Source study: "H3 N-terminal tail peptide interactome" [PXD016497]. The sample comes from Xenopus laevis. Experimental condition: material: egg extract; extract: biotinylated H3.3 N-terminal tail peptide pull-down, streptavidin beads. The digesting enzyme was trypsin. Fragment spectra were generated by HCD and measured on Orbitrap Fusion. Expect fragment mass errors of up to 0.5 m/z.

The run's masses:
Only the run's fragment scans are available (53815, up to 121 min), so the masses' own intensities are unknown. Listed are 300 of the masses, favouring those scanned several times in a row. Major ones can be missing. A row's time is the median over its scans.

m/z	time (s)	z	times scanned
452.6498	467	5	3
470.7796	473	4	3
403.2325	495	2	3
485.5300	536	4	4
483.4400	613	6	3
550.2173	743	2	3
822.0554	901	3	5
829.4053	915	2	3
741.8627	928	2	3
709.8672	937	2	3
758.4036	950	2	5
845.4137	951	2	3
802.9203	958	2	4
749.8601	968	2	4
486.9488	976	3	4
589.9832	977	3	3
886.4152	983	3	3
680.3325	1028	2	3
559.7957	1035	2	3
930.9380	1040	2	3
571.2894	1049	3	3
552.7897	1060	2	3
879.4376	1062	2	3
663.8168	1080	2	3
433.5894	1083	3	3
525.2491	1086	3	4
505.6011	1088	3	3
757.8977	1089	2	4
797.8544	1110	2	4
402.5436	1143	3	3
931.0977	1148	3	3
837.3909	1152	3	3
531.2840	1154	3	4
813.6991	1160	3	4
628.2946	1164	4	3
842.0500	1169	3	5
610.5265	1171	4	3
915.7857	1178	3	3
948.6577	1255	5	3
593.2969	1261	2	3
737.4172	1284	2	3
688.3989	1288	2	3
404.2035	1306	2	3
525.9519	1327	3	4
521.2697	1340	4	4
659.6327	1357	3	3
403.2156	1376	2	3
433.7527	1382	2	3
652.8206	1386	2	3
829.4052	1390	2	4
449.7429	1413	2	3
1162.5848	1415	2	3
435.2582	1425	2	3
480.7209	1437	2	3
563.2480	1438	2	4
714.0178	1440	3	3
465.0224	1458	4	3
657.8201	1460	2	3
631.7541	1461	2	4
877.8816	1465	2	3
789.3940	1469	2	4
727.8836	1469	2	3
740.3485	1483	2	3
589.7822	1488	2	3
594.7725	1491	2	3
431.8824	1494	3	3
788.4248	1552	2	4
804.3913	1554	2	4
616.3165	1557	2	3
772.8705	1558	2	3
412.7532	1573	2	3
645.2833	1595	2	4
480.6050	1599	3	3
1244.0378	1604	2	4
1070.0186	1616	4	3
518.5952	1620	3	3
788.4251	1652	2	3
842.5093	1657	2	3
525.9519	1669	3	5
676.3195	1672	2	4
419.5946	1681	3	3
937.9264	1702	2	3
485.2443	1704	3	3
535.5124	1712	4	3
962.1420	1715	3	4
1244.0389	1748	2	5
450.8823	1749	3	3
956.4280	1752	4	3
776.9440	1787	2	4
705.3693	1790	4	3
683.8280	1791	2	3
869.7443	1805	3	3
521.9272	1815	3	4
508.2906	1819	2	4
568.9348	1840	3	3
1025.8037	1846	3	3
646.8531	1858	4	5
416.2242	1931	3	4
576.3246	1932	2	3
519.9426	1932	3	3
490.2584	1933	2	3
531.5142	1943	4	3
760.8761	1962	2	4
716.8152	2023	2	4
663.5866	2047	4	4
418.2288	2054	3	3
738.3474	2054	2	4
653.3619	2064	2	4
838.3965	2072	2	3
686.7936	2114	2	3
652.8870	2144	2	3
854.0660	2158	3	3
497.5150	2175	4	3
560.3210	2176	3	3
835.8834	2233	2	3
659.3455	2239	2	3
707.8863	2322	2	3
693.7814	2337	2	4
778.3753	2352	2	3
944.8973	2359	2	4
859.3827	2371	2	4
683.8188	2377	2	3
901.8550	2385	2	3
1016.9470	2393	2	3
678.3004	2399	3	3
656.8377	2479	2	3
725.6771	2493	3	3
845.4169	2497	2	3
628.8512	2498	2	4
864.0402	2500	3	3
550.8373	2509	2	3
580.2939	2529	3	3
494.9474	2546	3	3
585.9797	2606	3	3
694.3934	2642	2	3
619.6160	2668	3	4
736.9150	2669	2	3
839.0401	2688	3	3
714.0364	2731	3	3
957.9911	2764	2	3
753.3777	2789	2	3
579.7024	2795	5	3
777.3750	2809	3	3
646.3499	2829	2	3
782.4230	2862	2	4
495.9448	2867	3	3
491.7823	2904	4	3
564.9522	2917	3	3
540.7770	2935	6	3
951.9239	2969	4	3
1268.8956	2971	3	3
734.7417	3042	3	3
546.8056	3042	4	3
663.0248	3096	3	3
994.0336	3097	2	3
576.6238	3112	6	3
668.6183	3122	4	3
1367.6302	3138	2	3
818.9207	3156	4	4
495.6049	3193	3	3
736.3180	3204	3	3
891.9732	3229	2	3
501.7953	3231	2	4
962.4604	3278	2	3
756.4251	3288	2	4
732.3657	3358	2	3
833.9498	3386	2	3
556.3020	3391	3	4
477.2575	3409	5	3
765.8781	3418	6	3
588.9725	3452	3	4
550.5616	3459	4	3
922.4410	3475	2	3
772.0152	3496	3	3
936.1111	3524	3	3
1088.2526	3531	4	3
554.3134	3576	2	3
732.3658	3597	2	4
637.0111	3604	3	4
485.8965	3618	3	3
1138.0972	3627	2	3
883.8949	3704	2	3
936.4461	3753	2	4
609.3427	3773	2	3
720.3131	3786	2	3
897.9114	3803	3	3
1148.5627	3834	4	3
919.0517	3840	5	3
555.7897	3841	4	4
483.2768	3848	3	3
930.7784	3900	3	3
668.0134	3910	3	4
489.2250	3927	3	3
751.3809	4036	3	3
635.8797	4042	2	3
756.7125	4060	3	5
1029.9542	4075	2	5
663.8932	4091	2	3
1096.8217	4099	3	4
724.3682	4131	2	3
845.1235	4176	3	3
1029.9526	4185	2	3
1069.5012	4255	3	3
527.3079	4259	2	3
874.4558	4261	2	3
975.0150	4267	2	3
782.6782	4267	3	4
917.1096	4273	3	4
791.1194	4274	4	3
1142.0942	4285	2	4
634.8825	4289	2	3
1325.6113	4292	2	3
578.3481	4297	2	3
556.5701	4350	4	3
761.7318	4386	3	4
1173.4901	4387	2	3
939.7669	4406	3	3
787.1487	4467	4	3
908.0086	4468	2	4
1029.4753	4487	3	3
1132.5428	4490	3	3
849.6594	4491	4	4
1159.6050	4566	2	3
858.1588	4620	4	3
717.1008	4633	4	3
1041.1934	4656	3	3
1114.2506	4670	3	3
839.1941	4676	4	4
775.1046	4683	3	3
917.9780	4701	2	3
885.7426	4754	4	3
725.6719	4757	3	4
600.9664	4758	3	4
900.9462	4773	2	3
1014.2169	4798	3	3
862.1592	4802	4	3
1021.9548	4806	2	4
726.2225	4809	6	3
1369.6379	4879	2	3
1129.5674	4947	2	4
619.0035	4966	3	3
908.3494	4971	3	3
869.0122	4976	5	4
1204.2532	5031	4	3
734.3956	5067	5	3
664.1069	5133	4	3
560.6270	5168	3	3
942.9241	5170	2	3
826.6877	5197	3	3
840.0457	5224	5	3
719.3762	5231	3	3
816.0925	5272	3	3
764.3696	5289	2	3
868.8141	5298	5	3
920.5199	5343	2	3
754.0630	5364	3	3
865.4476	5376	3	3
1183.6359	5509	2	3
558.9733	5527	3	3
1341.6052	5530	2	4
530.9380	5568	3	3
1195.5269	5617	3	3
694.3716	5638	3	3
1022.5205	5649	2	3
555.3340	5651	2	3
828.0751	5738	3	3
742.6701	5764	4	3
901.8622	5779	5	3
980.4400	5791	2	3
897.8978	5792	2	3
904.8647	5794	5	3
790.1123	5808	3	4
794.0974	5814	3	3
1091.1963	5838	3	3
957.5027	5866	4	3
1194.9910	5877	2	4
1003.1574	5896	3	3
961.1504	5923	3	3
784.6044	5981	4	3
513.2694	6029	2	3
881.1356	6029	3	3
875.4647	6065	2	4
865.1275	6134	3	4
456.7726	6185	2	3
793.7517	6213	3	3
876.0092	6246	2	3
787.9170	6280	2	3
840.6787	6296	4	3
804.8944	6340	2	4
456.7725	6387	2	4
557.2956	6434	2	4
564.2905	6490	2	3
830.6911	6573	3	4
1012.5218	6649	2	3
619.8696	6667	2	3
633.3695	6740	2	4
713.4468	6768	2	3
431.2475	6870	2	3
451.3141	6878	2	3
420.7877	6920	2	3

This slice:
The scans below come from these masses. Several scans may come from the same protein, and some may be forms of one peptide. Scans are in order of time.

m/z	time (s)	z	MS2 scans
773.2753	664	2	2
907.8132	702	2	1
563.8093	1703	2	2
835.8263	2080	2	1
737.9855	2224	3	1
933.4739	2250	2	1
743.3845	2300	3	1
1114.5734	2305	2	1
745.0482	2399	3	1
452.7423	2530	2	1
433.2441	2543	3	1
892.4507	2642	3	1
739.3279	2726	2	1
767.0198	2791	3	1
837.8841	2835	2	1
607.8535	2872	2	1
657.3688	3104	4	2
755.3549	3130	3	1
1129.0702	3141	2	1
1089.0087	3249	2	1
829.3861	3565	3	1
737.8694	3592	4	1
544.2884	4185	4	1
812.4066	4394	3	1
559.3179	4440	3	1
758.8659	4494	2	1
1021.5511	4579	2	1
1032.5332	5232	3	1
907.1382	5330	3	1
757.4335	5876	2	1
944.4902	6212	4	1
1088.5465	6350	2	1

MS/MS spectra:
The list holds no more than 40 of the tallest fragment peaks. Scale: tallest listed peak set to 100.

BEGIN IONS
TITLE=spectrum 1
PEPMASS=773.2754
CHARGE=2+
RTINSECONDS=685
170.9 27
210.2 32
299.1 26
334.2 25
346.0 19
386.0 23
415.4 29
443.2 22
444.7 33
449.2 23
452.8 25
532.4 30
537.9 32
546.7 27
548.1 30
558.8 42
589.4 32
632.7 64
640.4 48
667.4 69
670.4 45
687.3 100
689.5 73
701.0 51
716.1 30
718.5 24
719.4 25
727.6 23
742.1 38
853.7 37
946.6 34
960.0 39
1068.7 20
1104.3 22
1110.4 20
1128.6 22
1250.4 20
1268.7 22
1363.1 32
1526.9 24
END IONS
What each peak is: -
Call: unassigned

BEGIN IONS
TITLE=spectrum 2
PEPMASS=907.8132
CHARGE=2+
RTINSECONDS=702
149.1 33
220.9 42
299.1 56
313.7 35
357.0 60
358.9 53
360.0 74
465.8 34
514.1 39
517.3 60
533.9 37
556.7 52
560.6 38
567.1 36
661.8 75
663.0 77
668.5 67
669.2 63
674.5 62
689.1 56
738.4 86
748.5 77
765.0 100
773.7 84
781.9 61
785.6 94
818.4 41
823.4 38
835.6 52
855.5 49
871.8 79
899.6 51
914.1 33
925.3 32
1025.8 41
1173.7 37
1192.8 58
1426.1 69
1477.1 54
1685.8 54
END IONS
What each peak is: -
Call: no reliable match

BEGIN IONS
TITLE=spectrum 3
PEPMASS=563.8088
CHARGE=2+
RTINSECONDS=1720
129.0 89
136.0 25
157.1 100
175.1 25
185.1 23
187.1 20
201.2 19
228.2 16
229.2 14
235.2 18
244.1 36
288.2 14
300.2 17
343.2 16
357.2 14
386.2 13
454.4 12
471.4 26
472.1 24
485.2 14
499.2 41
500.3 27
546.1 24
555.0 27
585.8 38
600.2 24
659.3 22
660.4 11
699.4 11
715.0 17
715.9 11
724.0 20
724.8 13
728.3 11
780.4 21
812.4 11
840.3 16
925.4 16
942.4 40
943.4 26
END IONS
What each peak is: a2 157.1, b2 185.1, y2 244.1, b3 300.2, y3 343.2, a5 499.2, p-18^2 555.0, y5 600.2, y6 728.3, y8-17 925.4, y8 942.4, y8+i 943.4
Call: AIDVQQEVKP (99%)

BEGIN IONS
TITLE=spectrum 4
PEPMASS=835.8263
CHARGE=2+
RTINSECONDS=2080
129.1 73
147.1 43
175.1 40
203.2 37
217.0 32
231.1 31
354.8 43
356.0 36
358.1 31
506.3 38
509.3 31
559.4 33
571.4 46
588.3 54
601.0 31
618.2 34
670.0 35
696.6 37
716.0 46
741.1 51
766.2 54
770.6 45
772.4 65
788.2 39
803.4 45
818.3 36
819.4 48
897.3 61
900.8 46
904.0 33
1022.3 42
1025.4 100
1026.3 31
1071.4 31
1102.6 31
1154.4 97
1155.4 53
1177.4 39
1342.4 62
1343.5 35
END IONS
What each peak is: y1 175.1, y6 766.2, y7 897.3, y8 1025.4, y8+i 1026.3, y9 1154.4, y9+i 1155.4, y11 1342.4, y11+i 1343.5
Call: AAADGMEQMEMDESR (99%)

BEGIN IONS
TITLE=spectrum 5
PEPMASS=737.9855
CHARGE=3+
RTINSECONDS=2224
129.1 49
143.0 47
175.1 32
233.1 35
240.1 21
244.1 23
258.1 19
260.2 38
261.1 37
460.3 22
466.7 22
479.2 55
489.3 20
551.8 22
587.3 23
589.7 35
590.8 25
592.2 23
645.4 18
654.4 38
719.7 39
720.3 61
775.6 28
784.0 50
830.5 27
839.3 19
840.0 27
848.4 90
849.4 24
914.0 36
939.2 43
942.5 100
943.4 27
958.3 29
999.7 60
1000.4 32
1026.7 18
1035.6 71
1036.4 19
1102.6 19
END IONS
What each peak is: b2 143.0, y1 175.1, y9^2 466.7, a6 489.3, y11^2 589.7, y12-18^2 645.4, y12^2 654.4, y13^2 720.3, y14^2 784.0, y15^2 848.4, y16^2 914.0, y17^2 942.5, y18^2 999.7, y19-18^2 1026.7, y19^2 1035.6
Call: AAADGMEQMEMDESRGGTGLR (99%)

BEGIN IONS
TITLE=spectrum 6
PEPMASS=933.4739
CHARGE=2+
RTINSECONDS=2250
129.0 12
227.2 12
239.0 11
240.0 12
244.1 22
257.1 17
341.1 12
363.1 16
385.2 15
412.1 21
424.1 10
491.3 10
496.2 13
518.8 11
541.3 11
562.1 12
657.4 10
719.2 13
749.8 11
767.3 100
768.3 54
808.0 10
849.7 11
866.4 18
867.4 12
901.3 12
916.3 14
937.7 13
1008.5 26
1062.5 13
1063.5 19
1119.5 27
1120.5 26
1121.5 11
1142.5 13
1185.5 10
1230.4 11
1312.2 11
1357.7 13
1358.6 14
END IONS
What each peak is: y1-18 129.0, y2 244.1, b3 363.1, y4 412.1, b4 491.3, y5 541.3, y7 767.3, y7+i 768.3, y8 866.4, y8+i 867.4, b8 901.3, y10 1062.5, y11 1119.5, y13-18 1357.7, y13-17 1358.6
Call: SFQQQQGPVVPEEPAPK (99%)

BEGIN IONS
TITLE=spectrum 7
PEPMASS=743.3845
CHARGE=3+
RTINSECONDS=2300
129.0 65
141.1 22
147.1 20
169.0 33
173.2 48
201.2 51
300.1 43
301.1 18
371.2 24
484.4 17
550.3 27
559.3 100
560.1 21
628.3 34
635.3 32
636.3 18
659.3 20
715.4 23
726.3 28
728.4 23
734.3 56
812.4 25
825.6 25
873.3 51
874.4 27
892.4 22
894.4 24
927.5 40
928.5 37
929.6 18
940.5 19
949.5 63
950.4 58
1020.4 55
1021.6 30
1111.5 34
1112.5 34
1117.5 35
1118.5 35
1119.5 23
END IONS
What each peak is: y1-18 129.0, y1 147.1, a2 173.2, b2 201.2, b3 300.1, b4 371.2, b5 484.4, y12-18^2 550.3, y12^2 559.3, y6 635.3, y7 734.3, b8 812.4, y18^2 873.3, y9 892.4, b9 927.5, b20^2 940.5, y10 949.5, y11 1020.4, y11+i 1021.6, b11 1111.5, y12 1117.5
Call: SLVALKAEDPSPAGSAVNTASDK (99%)

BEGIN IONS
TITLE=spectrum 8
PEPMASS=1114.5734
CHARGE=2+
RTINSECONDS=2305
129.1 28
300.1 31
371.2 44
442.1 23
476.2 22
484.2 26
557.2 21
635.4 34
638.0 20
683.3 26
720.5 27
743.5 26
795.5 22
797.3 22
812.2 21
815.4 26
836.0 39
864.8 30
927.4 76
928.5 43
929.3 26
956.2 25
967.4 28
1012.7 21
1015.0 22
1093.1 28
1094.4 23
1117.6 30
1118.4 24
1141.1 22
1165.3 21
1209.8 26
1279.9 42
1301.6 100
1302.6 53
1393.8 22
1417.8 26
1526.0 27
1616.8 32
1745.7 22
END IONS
Same neutral mass as scan 7, in a different charge state and at about the same time. The peaks in common include scan 7's b3, b4, b5, b8, b9, y6 and y12.
What each peak is: y1-18 129.1, b3 300.1, b4 371.2, b5 484.2, y6 635.4, b7 683.3, b8-17 795.5, b8 812.2, b9 927.4, b9+i 928.5, y20-18^2 956.2, y21^2 1015.0, b11-17 1094.4, y12 1117.6, y12+i 1118.4, b13 1279.9, y14 1301.6, y14+i 1302.6, y17 1616.8
Call: SLVALKAEDPSPAGSAVNTASDK (99%)

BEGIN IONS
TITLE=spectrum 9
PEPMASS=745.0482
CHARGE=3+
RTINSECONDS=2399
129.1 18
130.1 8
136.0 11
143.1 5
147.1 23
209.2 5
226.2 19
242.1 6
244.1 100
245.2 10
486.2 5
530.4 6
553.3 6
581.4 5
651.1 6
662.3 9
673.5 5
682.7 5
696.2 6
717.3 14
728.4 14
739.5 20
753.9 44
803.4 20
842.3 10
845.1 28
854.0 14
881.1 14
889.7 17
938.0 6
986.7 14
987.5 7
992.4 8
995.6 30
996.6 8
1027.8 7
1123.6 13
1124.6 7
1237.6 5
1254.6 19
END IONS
What each peak is: y1-18 129.1, y1 147.1, y2-18 226.2, b2 242.1, y2 244.1, b10-18^2 553.3, b13^2 753.9, b14^2 803.4, y8 842.3, b15-18^2 845.1, b15^2 854.0, b16^2 889.7, b18-18^2 986.7, b18^2 995.6, b10 1123.6, b10+i 1124.6, b11-17 1237.6, b11 1254.6
Call: QLVSRPDVVEMHDVTAPDPK (99%)

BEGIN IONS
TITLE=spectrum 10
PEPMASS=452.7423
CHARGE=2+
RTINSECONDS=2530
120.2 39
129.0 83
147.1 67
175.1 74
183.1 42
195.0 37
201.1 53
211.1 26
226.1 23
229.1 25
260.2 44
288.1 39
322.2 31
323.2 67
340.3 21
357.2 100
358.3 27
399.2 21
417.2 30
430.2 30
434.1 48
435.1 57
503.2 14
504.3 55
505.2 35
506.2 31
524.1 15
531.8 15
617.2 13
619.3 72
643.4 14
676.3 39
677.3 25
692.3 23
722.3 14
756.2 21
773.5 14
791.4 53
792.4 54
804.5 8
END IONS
What each peak is: Imm-F 120.2, y1-18 129.0, y1 147.1, a2 201.1, b2-18 211.1, b2 229.1, y2 260.2, y3-17 340.3, y3 357.2, y3+i 358.3, y4 504.3, y5 619.3, y6 676.3, y7 791.4
Call: IDGDFPLK (99%)

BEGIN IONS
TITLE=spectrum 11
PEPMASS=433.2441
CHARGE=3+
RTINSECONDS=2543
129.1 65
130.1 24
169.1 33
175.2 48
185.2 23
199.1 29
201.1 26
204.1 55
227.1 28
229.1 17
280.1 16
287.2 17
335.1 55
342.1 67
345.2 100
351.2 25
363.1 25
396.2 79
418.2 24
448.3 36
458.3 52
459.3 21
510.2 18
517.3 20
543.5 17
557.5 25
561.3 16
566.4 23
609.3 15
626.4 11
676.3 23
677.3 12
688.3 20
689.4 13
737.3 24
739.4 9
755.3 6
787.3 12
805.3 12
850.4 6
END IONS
What each peak is: y1-18 129.1, b4^2 199.1, y2 204.1, b3-17 280.1, y3 335.1, b4 396.2, y4 448.3, y5 561.3, y6 676.3, y6+i 677.3, b7 737.3, y7-18 787.3, y7 805.3, b8 850.4
Call: KAPVPEDLLMGK (99%)

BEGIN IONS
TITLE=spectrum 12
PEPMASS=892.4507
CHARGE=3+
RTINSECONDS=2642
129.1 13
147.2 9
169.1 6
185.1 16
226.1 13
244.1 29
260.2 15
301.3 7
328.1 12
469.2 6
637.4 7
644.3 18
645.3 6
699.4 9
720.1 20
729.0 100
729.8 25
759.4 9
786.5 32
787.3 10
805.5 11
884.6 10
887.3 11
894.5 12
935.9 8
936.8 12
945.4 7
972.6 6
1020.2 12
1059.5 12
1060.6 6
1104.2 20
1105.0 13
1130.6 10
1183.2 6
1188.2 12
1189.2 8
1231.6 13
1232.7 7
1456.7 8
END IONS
What each peak is: y1-18 129.1, y1 147.2, y2-18 226.1, y2 244.1, b3 301.3, b5 469.2, b7 637.4, y12^2 644.3, y7 699.4, y23-18^3 786.5, b9 805.5, b10-18 884.6, y16^2 887.3, y17^2 935.9, y19^2 1020.2, y21^2 1104.2, y22-18^2 1130.6, y23^2 1188.2
Call: KATPAPAPAPEDELDESEKALAAEPK (90%)

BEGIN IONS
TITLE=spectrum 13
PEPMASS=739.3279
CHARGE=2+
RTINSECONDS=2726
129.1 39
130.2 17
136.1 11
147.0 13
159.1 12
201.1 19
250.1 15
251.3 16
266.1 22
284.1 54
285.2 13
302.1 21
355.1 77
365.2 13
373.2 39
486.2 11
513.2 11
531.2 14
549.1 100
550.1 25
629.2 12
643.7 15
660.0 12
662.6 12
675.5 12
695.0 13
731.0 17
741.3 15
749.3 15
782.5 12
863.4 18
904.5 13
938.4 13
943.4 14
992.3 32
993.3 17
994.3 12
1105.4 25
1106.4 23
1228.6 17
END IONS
What each peak is: y1-18 129.1, y1 147.0, b2 201.1, y2 250.1, b3-18 284.1, b3 302.1, b4-18 355.1, y3 365.2, b4 373.2, b5 486.2, y5-18 531.2, y5 549.1, y5+i 550.1, y7 749.3, y8 863.4, y9 992.3, y9+i 993.3, y10 1105.4, b12 1228.6
Call: (+42.01)-ASTAIENAEPSDCK (99%)

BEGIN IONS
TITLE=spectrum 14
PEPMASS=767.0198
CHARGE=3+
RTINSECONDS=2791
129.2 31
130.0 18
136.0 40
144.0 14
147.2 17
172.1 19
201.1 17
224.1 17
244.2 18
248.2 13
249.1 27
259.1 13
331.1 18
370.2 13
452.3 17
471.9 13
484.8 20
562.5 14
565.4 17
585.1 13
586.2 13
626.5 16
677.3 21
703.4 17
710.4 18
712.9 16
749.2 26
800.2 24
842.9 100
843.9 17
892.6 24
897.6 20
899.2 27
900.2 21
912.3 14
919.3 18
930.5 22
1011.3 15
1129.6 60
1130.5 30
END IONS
What each peak is: y1-18 129.2, Imm-Y 136.0, a2 144.0, y1 147.2, b2 172.1, y2 248.2, b3 259.1, b4-18 370.2, y11^3 452.3, y14^3 562.5, y9^2 565.4, b11^2 586.2, y11^2 677.3, y12^2 712.9, y14^2 842.9, y7 919.3, y9 1129.6, y9+i 1130.5
Call: NGSENLPYASHPIDYYTETK (99%)

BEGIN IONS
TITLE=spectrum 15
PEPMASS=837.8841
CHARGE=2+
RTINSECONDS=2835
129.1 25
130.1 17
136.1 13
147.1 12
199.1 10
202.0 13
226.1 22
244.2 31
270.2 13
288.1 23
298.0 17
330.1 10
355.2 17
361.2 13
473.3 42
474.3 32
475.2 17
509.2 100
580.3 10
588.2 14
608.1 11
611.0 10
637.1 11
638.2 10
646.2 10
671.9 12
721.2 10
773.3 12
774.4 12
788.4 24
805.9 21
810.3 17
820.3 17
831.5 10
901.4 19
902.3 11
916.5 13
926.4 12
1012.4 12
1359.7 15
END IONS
What each peak is: y1-18 129.1, y1 147.1, y2-18 226.1, y2 244.2, a2 288.1, b2-18 298.0, y11^2 637.1, b5 646.2, y13^2 773.3, b6 774.4, y7 788.4, y8 901.4, y8+i 902.3, y9-17 1012.4, y12 1359.7
Call: EWSNEQLNSDDLPK (99%)

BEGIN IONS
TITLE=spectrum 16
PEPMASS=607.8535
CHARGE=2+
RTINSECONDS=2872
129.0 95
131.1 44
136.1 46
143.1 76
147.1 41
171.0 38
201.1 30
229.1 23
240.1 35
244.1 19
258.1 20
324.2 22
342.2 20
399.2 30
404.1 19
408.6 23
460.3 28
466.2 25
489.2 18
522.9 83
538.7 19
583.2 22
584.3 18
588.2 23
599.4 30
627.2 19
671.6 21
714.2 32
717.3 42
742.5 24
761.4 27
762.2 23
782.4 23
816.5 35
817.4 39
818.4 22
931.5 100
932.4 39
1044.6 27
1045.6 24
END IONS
What each peak is: y1-18 129.0, a2 143.1, y1 147.1, b2 171.0, y2-17 201.1, b4 399.2, y4 460.3, y8^2 466.2, y9^2 522.9, y5 588.2, b6 627.2, y6 717.3, y7 816.5, y8 931.5, y8+i 932.4, y9 1044.6
Call: GLIDVEKELAK (99%)

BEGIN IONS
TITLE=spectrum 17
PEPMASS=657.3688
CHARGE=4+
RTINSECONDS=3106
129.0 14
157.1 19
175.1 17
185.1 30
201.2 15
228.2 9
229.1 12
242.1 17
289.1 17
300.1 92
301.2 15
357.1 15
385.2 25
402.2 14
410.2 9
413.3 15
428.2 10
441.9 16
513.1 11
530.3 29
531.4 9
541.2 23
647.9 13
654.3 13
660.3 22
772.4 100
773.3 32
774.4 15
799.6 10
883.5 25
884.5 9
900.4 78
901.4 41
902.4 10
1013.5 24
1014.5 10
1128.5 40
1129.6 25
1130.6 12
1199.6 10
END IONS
What each peak is: -
Call: unassigned

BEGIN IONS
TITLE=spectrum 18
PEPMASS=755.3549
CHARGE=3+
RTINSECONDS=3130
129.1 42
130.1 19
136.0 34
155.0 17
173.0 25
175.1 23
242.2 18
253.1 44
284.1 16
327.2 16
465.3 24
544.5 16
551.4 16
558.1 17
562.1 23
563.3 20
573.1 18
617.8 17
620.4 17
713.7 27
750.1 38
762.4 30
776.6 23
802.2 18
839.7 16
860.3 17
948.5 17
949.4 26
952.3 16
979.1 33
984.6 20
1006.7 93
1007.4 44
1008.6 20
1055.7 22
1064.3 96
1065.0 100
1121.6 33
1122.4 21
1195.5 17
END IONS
What each peak is: Imm-Y 136.0, y1 175.1, b2 253.1, b8^2 465.3, y5 562.1, b13^2 713.7, y8-18 949.4, y18^2 1006.7, y19^2 1064.3, y10 1121.6, y10+i 1122.4
Call: HDGSNFRDLTPGEYIQMAGR (90%)

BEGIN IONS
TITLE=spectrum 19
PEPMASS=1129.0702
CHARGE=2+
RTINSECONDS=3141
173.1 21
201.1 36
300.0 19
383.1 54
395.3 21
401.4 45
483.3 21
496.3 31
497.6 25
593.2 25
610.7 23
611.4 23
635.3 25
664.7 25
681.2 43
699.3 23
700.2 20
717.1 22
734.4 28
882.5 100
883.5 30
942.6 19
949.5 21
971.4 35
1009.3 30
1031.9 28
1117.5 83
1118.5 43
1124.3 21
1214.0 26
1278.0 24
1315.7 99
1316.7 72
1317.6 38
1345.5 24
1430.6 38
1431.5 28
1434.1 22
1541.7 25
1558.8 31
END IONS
What each peak is: a2 173.1, b2 201.1, b4 401.4, b5-18 496.3, y6 635.3, b7 699.3, y7 734.4, b9 942.6, y10 949.5, y12 1117.5, y12+i 1118.5, y14 1315.7, y14+i 1316.7, y15 1430.6, y15+i 1431.5, y16-17 1541.7, y16 1558.8
Call: SLVTLNAQDPTPAGSAVNTASDK (90%)

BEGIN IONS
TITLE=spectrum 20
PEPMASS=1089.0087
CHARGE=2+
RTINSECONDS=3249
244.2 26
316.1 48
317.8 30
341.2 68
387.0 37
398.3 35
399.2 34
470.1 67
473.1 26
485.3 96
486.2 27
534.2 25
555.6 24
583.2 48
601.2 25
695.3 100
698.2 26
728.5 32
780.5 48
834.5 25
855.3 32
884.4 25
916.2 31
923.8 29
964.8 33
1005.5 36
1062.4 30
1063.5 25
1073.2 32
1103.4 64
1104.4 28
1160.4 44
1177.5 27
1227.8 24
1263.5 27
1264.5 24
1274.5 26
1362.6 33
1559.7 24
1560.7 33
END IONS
What each peak is: y2 244.2, b3 316.1, y3 341.2, b4 387.0, y4 398.3, b5-18 470.1, y5 485.3, y5+i 486.2, b6-18 583.2, b6 601.2, y7 695.3, b7-17 698.2, y11-98 1005.5, y12-98 1062.4, y12-98+i 1063.5, y11 1103.4, y11+i 1104.4, y12 1160.4, y14-98 1263.5, y14-98+i 1264.5, y13 1274.5, y16-17 1559.7
Call: TDVATLNTSNGPSGS(+79.97)PISGPPK (90%); else TDVATLNTSNGPS(+79.97)GSPISGPPK (5%)

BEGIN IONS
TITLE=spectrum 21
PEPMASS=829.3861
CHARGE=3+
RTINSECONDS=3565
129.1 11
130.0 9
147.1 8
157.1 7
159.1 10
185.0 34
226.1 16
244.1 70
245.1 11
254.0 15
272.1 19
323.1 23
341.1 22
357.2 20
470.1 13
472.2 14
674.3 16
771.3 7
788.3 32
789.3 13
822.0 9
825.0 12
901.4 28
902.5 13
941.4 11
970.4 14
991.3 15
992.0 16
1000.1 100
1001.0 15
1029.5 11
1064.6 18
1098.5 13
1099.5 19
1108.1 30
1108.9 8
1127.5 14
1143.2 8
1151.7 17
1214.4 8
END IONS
Relative to scan 15, the neutral mass is about 811.38 Da heavier. The peaks in common include scan 15's y1, y2, y7 and y8.
What each peak is: y1-18 129.1, y1 147.1, a2 157.1, Imm-W 159.1, b2 185.0, y2-18 226.1, y2 244.1, b3-18 254.0, b3 272.1, b4-18 341.1, y3 357.2, b5-18 470.1, y4 472.2, y6 674.3, y7-17 771.3, y7 788.3, y7+i 789.3, y8 901.4, y8+i 902.5, b9 941.4, y17^2 1000.1, y9 1029.5, y18^2 1064.6, y19^2 1108.1, b10 1127.5, y20-17^2 1143.2, y20^2 1151.7, b11 1214.4
Call: (+42.01)-AASSEPAREWSNEQLNSDDLPK (99%)

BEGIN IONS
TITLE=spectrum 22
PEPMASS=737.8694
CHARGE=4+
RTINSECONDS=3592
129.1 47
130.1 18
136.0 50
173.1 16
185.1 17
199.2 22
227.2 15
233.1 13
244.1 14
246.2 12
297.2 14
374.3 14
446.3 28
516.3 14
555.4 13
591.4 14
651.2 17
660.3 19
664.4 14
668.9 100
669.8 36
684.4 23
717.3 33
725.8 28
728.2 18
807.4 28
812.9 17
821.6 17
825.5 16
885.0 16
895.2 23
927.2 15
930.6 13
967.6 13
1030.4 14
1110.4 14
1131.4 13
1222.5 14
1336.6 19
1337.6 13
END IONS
What each peak is: Imm-Y 136.0, y2 246.2, a3 297.2, y3 374.3, y13-18^2 or y13-17^2 717.3, y13^2 725.8, b8 821.6, y10 1110.4, b12 or y11-17 1222.5, y12 1336.6, y12+i 1337.6
Call: VKPAQALIDNDGLYNPECDTNGVFKAR (90%)

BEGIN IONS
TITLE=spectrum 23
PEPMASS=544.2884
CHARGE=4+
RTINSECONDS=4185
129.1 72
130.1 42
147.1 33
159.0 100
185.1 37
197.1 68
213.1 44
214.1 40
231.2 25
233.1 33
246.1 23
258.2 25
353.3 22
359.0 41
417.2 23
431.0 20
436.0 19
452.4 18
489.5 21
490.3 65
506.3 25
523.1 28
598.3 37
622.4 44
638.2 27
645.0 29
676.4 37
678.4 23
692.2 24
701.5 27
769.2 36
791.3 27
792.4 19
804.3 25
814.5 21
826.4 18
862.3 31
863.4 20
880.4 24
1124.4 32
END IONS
What each peak is: y1 147.1, b4-18 436.0, y4 523.1, y5 or b6 638.2, y16^3 645.0, y12^2 or b13^2 769.2, y13^2 804.3, b14^2 826.4, y7-18 862.3, y7-18+i 863.4, y7 880.4, y9 1124.4
Call: QIPDLAFKHPFELDTFQK (90%)

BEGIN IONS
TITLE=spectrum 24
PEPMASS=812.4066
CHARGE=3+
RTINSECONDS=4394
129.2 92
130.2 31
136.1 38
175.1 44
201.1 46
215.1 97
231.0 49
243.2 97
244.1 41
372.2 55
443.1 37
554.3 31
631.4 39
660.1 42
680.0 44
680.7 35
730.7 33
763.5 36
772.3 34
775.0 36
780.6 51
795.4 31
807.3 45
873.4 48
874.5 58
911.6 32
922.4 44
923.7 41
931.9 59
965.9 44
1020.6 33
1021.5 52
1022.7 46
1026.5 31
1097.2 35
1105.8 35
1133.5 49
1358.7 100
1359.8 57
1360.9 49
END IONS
What each peak is: y1 175.1, a2 215.1, b2 243.2, b3 372.2, b4 443.1, y10^2 631.4, y11^2 680.0, y12^2 730.7, y6 772.3, y20^3 775.0, y13^2 795.4, y7 873.4, y16^2 931.9, y8 1020.6, y19^2 1097.2, y9 1133.5, y11 1358.7, y11+i 1359.8
Call: IEEAMDGTETPQLFTVLQEKR (99%)

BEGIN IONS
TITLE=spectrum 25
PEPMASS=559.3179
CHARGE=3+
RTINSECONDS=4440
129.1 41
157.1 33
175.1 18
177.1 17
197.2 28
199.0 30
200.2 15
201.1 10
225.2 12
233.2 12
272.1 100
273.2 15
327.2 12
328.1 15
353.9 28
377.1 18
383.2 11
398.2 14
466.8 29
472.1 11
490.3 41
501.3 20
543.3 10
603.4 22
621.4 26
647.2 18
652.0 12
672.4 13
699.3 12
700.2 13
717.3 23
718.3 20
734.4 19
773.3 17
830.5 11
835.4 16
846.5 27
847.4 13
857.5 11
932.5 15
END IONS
What each peak is: y1-18 157.1, y1 175.1, y3 377.1, y4 490.3, b5 501.3, y5 603.4, b7 699.3, y6 717.3, y7 830.5, b8 846.5, b8+i 847.4
Call: KGTDVPTFINILTTR (99%)

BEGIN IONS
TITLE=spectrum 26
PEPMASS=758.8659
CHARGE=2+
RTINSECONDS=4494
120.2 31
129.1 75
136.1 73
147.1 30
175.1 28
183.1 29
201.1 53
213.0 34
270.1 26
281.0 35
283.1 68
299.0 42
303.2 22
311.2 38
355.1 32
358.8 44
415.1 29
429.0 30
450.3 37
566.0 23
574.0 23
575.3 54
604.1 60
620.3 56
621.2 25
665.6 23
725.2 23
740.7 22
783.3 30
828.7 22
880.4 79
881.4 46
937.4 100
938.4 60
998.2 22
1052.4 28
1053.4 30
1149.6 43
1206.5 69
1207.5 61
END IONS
What each peak is: Imm-Y 136.1, y1 175.1, a2 283.1, y3 303.2, b2 311.2, y4 450.3, y11^2 575.3, y12^2 604.1, y6 620.3, y6+i 621.2, y7 783.3, y8 880.4, y8+i 881.4, y9 937.4, y9+i 938.4, y10 1052.4, y11 1149.6, y12 1206.5, y12+i 1207.5
Call: FYGPDGPYGIFAGR (95%)

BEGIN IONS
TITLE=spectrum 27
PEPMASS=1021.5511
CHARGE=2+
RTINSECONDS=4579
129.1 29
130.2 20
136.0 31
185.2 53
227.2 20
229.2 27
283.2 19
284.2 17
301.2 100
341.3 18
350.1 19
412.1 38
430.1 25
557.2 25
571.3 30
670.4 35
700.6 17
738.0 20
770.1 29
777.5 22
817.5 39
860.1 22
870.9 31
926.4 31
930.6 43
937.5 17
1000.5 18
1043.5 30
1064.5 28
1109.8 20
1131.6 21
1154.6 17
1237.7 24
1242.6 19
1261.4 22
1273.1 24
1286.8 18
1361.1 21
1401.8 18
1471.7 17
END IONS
What each peak is: y1-18 129.1, b2 185.2, y3-18 283.2, y3 301.2, b4 412.1, y5 557.2, y6 670.4, y7 817.5, y8 930.6, y9 1043.5, y10-17 1154.6
Call: ALVQTEDNQLLFLQQPGK (99%)

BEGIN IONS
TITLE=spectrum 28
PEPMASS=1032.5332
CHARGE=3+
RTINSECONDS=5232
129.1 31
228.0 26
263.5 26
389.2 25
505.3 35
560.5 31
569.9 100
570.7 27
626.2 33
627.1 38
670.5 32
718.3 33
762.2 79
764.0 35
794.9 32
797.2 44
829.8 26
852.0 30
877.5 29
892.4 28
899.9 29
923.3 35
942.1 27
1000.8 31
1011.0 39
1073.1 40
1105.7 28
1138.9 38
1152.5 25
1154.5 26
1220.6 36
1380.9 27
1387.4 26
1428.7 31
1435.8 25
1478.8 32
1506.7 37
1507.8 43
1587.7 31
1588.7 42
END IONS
What each peak is: a1 or y1-18 129.1, b10^2 505.3, y10^2 560.5, b11^2 569.9, b12^2 626.2, b14^2 718.3, y7 762.2, y15^2 829.8, y8 877.5, b9-18 892.4, b14 1435.8, b15 1506.7, y14 1587.7
Call: RGIATEPQGVEIALAPEELELDPSAMTQK at M+2 (90%)

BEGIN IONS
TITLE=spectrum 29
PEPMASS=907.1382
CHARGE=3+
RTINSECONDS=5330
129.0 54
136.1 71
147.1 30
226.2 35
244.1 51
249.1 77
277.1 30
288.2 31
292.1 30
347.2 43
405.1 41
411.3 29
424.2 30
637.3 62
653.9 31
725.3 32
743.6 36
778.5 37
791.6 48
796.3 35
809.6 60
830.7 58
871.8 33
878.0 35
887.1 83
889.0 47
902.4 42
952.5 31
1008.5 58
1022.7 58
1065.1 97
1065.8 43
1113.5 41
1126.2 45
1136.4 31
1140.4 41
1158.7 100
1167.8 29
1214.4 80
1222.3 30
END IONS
What each peak is: y1-18 129.0, Imm-Y 136.1, y1 147.1, a2 249.1, b2 277.1, y3 347.2, b3 405.1, y11^2 637.3, y13^2 743.6, y15^2 830.7, y16^2 887.1, y18^2 1008.5, y19^2 1065.1, b18^2 1065.8, y21^2 1222.3
Call: IYQWINELSSPDTRENALLELSK (99%)

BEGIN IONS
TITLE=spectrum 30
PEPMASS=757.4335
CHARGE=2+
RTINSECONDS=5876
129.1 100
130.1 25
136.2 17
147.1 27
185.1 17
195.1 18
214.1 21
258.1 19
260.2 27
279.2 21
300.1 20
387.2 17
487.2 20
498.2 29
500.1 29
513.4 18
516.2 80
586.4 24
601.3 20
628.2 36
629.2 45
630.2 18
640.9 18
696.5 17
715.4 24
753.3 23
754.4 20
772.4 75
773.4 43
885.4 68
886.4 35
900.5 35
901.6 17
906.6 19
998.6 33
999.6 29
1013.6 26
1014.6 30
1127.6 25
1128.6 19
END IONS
What each peak is: y1-18 129.1, y1 147.1, y2 260.2, b3 387.2, y4 487.2, b4-18 498.2, b4 516.2, y5 586.4, a5 601.3, y11^2 or b11^2 628.2, b5 629.2, b5+i 630.2, y6 715.4, y7 772.4, y7+i 773.4, y8 885.4, y8+i 886.4, y9 998.6, y10 1127.6, y10+i 1128.6
Call: (-17.03)-QFKEILGEVNLLK (99%)

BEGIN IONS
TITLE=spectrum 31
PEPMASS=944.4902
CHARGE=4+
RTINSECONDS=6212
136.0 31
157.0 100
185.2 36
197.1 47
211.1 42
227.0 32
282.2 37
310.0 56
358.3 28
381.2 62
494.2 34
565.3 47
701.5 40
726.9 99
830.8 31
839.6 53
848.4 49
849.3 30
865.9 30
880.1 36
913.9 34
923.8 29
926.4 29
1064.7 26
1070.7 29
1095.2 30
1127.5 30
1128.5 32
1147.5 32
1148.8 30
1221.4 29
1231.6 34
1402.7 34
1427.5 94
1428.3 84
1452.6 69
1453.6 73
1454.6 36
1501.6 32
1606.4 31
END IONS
What each peak is: Imm-Y 136.0, a2 157.0, b2 185.2, b3 282.2, y2 310.0, b4 381.2, b5 494.2, b6 565.3, y13^2 726.9, y7 839.6, y8 926.4, y10 1127.5, b11 1148.8, y25^2 1427.5, y13 1452.6, y13+i 1453.6
Call: SPPVLAPLFPEVEVPKEHWAVPLDSNSPVADFYK (90%)

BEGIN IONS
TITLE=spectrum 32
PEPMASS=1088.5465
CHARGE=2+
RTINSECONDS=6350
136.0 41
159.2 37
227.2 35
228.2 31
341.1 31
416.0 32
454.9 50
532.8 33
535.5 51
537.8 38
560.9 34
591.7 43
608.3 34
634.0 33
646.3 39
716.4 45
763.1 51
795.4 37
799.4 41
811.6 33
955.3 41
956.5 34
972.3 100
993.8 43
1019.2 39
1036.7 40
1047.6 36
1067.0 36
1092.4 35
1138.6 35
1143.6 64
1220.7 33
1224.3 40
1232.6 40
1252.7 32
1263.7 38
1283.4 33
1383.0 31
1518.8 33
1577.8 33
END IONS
What each peak is: -
Call: unknown

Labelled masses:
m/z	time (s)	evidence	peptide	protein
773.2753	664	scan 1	unassigned	-
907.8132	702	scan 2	unassigned	-
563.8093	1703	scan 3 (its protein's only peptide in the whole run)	AIDVQQEVKP	mpc2.S (rests on one peptide)
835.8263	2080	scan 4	AAADGMEQMEMDESR	psmc5.S
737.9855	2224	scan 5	AAADGMEQMEMDESRGGTGLR	psmc5.S
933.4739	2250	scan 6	SFQQQQGPVVPEEPAPK	htt.L
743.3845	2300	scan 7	SLVALKAEDPSPAGSAVNTASDK	Valine--tRNA ligase (A0A974H617)
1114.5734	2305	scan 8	SLVALKAEDPSPAGSAVNTASDK	Valine--tRNA ligase (A0A974H617)
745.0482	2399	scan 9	QLVSRPDVVEMHDVTAPDPK	sf3b2.S
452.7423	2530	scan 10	IDGDFPLK	denr
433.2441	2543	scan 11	KAPVPEDLLMGK	skiv2l.L
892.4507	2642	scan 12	KATPAPAPAPEDELDESEKALAAEPK	p47 (Q5XH49)
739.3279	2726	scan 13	(+42.01)-ASTAIENAEPSDCK	denr
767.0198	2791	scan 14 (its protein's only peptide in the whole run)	NGSENLPYASHPIDYYTETK	nsdhl.L (rests on one peptide)
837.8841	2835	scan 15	EWSNEQLNSDDLPK	fkbp3.L
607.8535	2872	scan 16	GLIDVEKELAK	Valine--tRNA ligase (A0A974H617)
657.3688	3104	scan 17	unassigned	-
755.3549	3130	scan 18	HDGSNFRDLTPGEYIQMAGR	skiv2l.L
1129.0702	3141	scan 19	SLVTLNAQDPTPAGSAVNTASDK	a variant or close relative of Valine--tRNA ligase (A0A974H617)
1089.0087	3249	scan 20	TDVATLNTSNGPSGS(+79.97)PISGPPK (site uncertain)	Valine--tRNA ligase (A0A974H617)
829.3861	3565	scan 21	(+42.01)-AASSEPAREWSNEQLNSDDLPK	fkbp3.L
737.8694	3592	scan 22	VKPAQALIDNDGLYNPECDTNGVFKAR	Thyroglobulin type-1 domain-containing protein (A0A974CS18)
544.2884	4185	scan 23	QIPDLAFKHPFELDTFQK	skiv2l.L
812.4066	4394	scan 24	IEEAMDGTETPQLFTVLQEKR	sf3b2.S
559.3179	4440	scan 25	KGTDVPTFINILTTR	anxa1.L
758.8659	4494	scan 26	FYGPDGPYGIFAGR	pgrmc1.L
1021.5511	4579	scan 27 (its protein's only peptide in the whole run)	ALVQTEDNQLLFLQQPGK	emc1.S (rests on one peptide)
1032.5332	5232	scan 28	RGIATEPQGVEIALAPEELELDPSAMTQK at M+2	a variant or close relative of sf3b2.S
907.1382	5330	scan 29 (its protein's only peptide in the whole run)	IYQWINELSSPDTRENALLELSK	cnot9 (rests on one peptide)
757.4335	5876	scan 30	(-17.03)-QFKEILGEVNLLK	Valine--tRNA ligase (A0A974H617)
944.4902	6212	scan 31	SPPVLAPLFPEVEVPKEHWAVPLDSNSPVADFYK	skiv2l.L
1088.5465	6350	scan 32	unassigned	-

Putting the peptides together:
- Scans 4 and 5: 2 peptides of 26S proteasome regulatory subunit 8 (psmc5.S, Q6AZU7). These scans cover residues 9-29 of its 414 residues.
- Scans 7, 8, 16, 19, 20 and 30: 5 peptides of Valine--tRNA ligase (XELAEV_18042470mg, A0A974H617) or of its close relatives.
- Scans 9, 24 and 28: 3 peptides of Splicing factor 3B subunit 2 isoform X1 (sf3b2.S, A0A8J0V556) or of its close relatives.
- Scans 10 and 13: 2 peptides of Density-regulated protein (denr, Q6GLZ1). These scans cover residues 2-15 and 23-30 of its 198 residues.
- Scans 11, 18, 23 and 31: 4 peptides of Helicase SKI2W (skiv2l.L, A0A8J1LGY7). These scans cover residues 266-317, 684-703 and 897-908 of its 1249 residues.
- Scans 15 and 21: 2 peptides of peptidylprolyl isomerase (fkbp3.L, Q3B8M1). These scans cover residues 2-23 of its 225 residues.